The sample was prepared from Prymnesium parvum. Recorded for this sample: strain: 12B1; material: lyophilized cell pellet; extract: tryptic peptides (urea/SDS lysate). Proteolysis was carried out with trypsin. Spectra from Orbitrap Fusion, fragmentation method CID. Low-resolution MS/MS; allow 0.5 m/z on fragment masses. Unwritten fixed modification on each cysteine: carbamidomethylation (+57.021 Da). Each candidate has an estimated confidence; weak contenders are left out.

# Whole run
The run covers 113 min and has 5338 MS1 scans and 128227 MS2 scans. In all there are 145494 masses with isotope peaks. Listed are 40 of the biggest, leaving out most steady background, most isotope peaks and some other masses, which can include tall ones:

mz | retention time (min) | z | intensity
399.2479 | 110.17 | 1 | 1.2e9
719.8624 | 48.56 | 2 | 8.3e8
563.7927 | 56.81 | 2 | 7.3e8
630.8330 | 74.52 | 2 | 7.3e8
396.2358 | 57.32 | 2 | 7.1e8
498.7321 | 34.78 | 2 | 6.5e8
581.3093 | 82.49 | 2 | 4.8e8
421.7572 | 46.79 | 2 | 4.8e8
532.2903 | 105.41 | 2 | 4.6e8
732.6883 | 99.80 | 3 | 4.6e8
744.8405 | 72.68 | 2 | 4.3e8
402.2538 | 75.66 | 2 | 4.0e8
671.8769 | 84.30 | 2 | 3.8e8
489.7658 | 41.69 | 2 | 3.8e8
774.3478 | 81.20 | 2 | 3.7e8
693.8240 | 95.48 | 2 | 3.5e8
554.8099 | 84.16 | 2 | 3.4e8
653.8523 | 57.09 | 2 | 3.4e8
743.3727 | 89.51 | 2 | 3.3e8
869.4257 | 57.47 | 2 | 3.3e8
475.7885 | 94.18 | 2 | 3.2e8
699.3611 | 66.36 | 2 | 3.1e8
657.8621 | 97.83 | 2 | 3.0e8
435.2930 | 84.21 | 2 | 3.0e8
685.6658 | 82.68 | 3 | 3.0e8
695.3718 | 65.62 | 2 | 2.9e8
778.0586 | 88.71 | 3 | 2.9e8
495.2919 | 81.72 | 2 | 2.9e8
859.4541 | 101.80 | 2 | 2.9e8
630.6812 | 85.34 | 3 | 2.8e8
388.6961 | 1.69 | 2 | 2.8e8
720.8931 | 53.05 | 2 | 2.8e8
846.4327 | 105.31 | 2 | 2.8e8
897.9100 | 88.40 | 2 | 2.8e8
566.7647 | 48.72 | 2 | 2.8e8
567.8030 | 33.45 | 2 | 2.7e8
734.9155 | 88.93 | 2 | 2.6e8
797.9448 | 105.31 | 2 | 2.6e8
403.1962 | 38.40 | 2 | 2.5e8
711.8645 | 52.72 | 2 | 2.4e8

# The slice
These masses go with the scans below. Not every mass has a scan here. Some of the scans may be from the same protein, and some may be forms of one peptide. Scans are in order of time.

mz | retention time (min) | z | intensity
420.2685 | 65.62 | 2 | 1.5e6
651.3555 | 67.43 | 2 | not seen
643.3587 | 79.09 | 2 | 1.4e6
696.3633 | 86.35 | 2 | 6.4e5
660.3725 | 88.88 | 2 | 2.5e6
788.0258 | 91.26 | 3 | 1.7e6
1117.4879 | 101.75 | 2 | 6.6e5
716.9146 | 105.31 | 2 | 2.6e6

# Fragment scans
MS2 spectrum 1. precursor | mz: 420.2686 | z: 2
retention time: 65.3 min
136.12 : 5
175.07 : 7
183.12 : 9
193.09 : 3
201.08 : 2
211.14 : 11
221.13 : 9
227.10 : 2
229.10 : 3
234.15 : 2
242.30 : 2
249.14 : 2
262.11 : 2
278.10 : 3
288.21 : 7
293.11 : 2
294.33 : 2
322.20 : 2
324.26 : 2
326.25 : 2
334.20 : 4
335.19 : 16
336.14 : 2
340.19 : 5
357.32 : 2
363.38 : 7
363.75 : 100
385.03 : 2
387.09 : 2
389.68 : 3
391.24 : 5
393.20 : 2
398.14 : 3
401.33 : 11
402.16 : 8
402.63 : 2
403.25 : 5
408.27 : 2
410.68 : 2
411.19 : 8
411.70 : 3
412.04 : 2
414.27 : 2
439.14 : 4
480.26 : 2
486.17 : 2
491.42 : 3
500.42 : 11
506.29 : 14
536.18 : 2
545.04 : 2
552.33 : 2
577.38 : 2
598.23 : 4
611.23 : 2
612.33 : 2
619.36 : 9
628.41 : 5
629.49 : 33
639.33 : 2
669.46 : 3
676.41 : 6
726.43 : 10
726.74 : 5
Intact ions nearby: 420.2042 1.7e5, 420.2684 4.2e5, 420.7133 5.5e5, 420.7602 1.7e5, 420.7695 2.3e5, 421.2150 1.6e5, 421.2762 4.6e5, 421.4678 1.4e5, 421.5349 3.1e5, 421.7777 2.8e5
Sequence: LPEVIIR
Estimated probability: 99%
Fragment ions: 175.07 -> y1, 183.12 -> a2, 193.09 -> b2-H2O, 211.14 -> b2, 288.21 -> y2, 340.19 -> b3, 363.75 -> y6++, 401.33 -> y3, 411.19 -> p-H2O++, 500.42 -> y4, 552.33 -> b5, 629.49 -> y5, 726.43 -> y6

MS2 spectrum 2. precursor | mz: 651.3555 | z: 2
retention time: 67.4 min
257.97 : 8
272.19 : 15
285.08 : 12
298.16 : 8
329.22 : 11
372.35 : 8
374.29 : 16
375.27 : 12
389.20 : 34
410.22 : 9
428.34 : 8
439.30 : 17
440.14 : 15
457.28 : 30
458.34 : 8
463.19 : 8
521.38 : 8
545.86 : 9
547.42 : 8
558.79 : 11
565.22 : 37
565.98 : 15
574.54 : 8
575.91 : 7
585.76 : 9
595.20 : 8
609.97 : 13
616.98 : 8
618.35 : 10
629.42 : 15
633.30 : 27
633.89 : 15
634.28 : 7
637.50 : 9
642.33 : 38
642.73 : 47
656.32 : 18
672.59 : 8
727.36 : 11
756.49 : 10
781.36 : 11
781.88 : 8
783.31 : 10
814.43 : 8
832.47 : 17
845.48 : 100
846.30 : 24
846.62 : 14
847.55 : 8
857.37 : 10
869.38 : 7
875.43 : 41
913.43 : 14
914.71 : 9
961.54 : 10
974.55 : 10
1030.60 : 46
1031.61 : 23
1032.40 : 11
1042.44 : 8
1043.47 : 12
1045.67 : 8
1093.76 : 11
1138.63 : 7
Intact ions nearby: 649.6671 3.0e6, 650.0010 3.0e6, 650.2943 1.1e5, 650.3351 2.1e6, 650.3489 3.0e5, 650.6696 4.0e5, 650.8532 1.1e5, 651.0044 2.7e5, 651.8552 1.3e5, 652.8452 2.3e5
Sequence: TAVGQPM(ox)LVELK
Estimated probability: 99%
Fragment ions: 272.19 -> b3, 329.22 -> b4, 372.35 -> y3-NH3, 389.20 -> y3, 439.30 -> b5-H2O, 457.28 -> b5, 458.34 -> b5 isotope, 565.22 -> y10++, 642.73 -> p-H2O++, 814.43 -> b8, 845.48 -> y7, 846.30 -> y7 isotope, 913.43 -> b9, 1030.60 -> y9, 1031.61 -> y9 isotope, 1042.44 -> b10, 1138.63 -> b11-NH3

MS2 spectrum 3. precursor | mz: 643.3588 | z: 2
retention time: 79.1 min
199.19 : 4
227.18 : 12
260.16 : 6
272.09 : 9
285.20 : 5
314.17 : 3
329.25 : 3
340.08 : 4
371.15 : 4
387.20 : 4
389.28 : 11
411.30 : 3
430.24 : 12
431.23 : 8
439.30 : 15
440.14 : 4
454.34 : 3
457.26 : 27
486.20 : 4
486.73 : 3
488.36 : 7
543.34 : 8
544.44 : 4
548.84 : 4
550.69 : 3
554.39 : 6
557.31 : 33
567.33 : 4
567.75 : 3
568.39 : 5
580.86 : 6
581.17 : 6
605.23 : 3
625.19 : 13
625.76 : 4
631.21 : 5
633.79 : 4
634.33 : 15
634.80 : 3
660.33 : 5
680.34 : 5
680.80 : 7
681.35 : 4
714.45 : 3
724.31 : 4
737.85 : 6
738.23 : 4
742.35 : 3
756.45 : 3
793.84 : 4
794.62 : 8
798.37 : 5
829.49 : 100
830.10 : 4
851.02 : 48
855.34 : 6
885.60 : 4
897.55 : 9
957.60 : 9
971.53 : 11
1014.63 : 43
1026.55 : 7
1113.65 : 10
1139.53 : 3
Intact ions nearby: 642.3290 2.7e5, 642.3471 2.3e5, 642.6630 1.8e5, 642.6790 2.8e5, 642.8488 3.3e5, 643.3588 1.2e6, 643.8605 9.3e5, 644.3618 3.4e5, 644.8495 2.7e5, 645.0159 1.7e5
Relative to scan 2, this peptide measures about 15.99 Da lighter. Shared peaks include scan 2's b3, b4, b5 and y3. Shifted by that mass: scan 2's b8 to 798.37, b9 to 897.55, b10 to 1026.55, y7 to 829.49, y9 to 1014.63.
Sequence: TAVGQPMLVELK
Estimated probability: 99%
Fragment ions: 260.16 -> y2, 272.09 -> b3, 329.25 -> b4, 389.28 -> y3, 439.30 -> b5-H2O, 457.26 -> b5, 488.36 -> y4, 554.39 -> b6, 557.31 -> y10++, 634.33 -> p-H2O++, 714.45 -> y6-H2O, 798.37 -> b8, 829.49 -> y7, 897.55 -> b9, 957.60 -> y8, 1014.63 -> y9, 1026.55 -> b10, 1113.65 -> y10

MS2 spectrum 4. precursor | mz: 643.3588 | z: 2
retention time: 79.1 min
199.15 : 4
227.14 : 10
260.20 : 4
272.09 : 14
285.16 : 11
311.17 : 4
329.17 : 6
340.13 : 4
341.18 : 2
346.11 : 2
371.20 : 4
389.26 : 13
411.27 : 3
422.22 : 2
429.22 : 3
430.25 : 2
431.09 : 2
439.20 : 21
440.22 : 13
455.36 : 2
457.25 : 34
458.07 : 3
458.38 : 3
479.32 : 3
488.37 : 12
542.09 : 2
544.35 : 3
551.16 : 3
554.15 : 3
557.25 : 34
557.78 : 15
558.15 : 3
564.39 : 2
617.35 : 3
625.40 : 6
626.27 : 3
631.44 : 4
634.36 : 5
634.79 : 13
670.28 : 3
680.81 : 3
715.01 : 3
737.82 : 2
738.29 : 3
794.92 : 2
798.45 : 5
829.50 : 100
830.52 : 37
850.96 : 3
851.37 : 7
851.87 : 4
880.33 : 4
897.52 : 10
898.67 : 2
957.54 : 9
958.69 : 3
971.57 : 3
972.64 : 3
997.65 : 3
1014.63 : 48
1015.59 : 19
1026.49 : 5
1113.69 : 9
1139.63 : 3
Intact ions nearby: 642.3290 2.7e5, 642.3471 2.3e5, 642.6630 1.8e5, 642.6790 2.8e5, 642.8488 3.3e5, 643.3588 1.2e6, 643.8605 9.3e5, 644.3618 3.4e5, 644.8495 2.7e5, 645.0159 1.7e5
The same precursor as scan 3 and at about the same time. Shared peaks include that scan's y2, y3, y4, y7, y8, y9, y10 and y10++.
Sequence: TAVGQPMLVELK
Estimated probability: 99%
Fragment ions: 260.20 -> y2, 272.09 -> b3, 311.17 -> b4-H2O, 329.17 -> b4, 371.20 -> y3-H2O, 389.26 -> y3, 429.22 -> a5, 439.20 -> b5-H2O, 457.25 -> b5, 458.07 -> b5 isotope, 479.32 -> y8++, 488.37 -> y4, 557.25 -> y10++, 634.36 -> p-H2O++, 798.45 -> b8, 829.50 -> y7, 830.52 -> y7 isotope, 897.52 -> b9, 898.67 -> b9 isotope, 957.54 -> y8, 958.69 -> y8 isotope, 997.65 -> y9-NH3, 1014.63 -> y9, 1015.59 -> y9 isotope, 1026.49 -> b10, 1113.69 -> y10, 1139.63 -> b11

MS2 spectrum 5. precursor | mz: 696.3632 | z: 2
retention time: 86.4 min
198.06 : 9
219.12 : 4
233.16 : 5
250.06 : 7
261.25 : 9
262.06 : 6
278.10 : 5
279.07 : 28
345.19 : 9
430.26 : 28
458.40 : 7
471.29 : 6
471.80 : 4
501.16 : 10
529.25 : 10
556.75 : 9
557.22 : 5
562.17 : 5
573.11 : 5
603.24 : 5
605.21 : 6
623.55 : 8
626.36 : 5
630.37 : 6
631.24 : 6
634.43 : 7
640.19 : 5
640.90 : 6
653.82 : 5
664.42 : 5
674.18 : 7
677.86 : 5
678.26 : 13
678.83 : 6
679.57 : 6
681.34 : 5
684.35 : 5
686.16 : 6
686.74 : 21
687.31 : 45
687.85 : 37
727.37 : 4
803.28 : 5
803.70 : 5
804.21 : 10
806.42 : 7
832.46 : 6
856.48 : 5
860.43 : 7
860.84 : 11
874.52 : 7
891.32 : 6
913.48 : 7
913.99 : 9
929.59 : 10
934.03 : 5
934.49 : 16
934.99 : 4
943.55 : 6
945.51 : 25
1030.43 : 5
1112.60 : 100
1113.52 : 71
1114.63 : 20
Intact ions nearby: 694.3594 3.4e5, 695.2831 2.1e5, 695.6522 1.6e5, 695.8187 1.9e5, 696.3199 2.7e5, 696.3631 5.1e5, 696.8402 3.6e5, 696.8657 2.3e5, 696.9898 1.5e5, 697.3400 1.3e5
Sequence: NYGQADTLALLGR
Estimated probability: 90%
Fragment ions: 250.06 -> a2, 278.10 -> b2, 345.19 -> y3, 458.40 -> y4, 529.25 -> y5 or y10++, 631.24 -> b6-H2O, 687.31 -> p-H2O++, 929.59 -> y9, 934.49 -> b9, 1030.43 -> b10-NH3, 1114.63 -> y11

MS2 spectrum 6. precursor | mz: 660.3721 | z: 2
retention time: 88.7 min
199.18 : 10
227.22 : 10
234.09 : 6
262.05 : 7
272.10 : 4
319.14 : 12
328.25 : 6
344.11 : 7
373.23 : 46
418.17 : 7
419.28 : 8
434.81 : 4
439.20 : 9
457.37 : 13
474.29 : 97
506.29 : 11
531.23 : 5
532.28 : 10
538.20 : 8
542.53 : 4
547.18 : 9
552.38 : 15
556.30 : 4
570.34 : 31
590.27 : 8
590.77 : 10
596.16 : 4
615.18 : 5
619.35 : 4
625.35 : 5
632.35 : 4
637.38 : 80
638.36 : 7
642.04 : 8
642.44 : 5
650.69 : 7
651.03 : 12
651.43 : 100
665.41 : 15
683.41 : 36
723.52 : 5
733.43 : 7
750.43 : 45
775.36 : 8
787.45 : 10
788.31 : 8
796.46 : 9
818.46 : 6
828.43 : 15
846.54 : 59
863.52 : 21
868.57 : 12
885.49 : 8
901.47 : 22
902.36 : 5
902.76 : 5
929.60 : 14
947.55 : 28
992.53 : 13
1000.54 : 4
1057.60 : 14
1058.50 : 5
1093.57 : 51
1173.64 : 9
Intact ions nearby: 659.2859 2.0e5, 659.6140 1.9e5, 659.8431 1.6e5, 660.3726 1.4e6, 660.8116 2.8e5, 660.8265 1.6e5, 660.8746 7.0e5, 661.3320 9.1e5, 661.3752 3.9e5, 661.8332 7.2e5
Sequence: LLTELIYTPEK
Estimated probability: 99%
Fragment ions: 199.18 -> a2, 227.22 -> b2, 319.14 -> y5++, 328.25 -> b3, 373.23 -> y3, 439.20 -> b4-H2O, 457.37 -> b4, 474.29 -> y4, 552.38 -> b5-H2O, 570.34 -> b5, 619.35 -> y5-H2O, 637.38 -> y5, 638.36 -> y5 isotope, 651.43 -> p-H2O++, 665.41 -> b6-H2O, 683.41 -> b6, 733.43 -> y6-NH3, 750.43 -> y6, 818.46 -> a7, 828.43 -> b7-H2O, 846.54 -> b7, 863.52 -> y7, 929.60 -> b8-H2O, 947.55 -> b8, 992.53 -> y8, 1093.57 -> y9, 1173.64 -> b10

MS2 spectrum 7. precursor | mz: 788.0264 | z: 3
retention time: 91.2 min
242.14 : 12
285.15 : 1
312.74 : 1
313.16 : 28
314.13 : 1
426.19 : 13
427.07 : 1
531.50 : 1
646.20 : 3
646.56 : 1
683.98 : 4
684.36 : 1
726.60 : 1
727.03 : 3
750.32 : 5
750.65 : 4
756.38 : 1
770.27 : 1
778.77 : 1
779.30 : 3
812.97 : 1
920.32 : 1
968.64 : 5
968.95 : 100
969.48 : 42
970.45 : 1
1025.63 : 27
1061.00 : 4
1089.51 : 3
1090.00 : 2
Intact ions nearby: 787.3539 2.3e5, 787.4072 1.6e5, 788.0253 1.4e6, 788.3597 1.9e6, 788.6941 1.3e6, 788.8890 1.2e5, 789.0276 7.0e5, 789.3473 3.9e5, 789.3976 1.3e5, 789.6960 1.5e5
Sequence: (ac)-AAGALPESFCEGFHEADEVRK
Estimated probability: 90%
Fragment ions: 242.14 -> b3, 313.16 -> b4, 426.19 -> b5, 427.07 -> b5 isotope, 683.98 -> y17+++, 727.03 -> y19+++, 968.95 -> y16++, 1025.63 -> y17++, 1061.00 -> y18++, 1089.51 -> y19++

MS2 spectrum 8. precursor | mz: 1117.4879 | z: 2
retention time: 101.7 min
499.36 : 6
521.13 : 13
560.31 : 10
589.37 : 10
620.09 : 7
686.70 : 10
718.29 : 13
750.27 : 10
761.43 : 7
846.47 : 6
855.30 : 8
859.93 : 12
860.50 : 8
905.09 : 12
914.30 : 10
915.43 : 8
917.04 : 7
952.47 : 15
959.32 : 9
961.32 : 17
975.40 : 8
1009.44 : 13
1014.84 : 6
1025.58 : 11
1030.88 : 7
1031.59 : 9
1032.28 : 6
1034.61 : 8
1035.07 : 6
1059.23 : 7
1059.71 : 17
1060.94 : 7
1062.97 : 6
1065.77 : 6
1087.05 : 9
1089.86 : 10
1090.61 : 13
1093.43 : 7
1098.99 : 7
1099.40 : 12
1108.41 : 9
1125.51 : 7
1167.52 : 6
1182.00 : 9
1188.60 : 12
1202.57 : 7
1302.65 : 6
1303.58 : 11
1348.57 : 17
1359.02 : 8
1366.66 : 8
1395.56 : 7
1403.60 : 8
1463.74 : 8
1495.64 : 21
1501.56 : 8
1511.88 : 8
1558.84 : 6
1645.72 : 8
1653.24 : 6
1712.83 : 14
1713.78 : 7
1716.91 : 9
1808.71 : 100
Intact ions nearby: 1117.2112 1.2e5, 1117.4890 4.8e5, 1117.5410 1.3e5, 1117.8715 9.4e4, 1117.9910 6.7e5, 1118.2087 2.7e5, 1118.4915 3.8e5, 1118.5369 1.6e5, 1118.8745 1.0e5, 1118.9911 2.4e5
Against scan 7, this peptide measures about 128.10 Da lighter. Shifted by that mass, divided by the ion's charge: scan 7's y16++ to 905.09 (y15++ here), y17++ to 961.32 (y16++ here), y19++ to 1025.58 (y18++ here).
Sequence: (ac)-AAGALPESFCEGFHEADEVR
Estimated probability: 99%
Fragment ions: 589.37 -> y5, 718.29 -> y6, 855.30 -> y7, 905.09 -> y15++, 952.47 -> y16-H2O++, 961.32 -> y16++, 1025.58 -> y18++, 1059.71 -> y9, 1108.41 -> p-H2O++, 1188.60 -> y10, 1348.57 -> y11, 1495.64 -> y12, 1645.72 -> b15, 1716.91 -> b16, 1808.71 -> y15

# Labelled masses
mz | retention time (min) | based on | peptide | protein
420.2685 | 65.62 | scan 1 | LPEVIIR | Sm domain-containing protein (A0AB34II40)
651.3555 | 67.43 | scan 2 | TAVGQPM(ox)LVELK | Sm domain-containing protein (A0AB34II40)
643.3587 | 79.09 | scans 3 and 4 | TAVGQPMLVELK | Sm domain-containing protein (A0AB34II40)
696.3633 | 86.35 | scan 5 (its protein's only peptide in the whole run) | NYGQADTLALLGR | Amino acid transporter transmembrane domain-containing protein (A0AB34JFF7) (rests on one peptide)
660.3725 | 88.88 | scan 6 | LLTELIYTPEK | NADP-dependent oxidoreductase domain-containing protein (A0AB34J6F2)
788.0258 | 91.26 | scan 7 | (ac)-AAGALPESFCEGFHEADEVRK | NADP-dependent oxidoreductase domain-containing protein (A0AB34J6F2)
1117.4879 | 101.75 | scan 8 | (ac)-AAGALPESFCEGFHEADEVR | NADP-dependent oxidoreductase domain-containing protein (A0AB34J6F2)
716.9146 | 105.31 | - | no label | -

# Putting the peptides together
- Scans 1, 2, 3 and 4: 2 peptides of Sm domain-containing protein (AB1Y20_013565, A0AB34II40). These scans cover residues 428-439 and 475-481 of its 552 residues.
- Scans 6, 7 and 8: 3 peptides of NADP-dependent oxidoreductase domain-containing protein (AB1Y20_005568, A0AB34J6F2). These scans cover residues 2-22 and 378-388 of its 391 residues.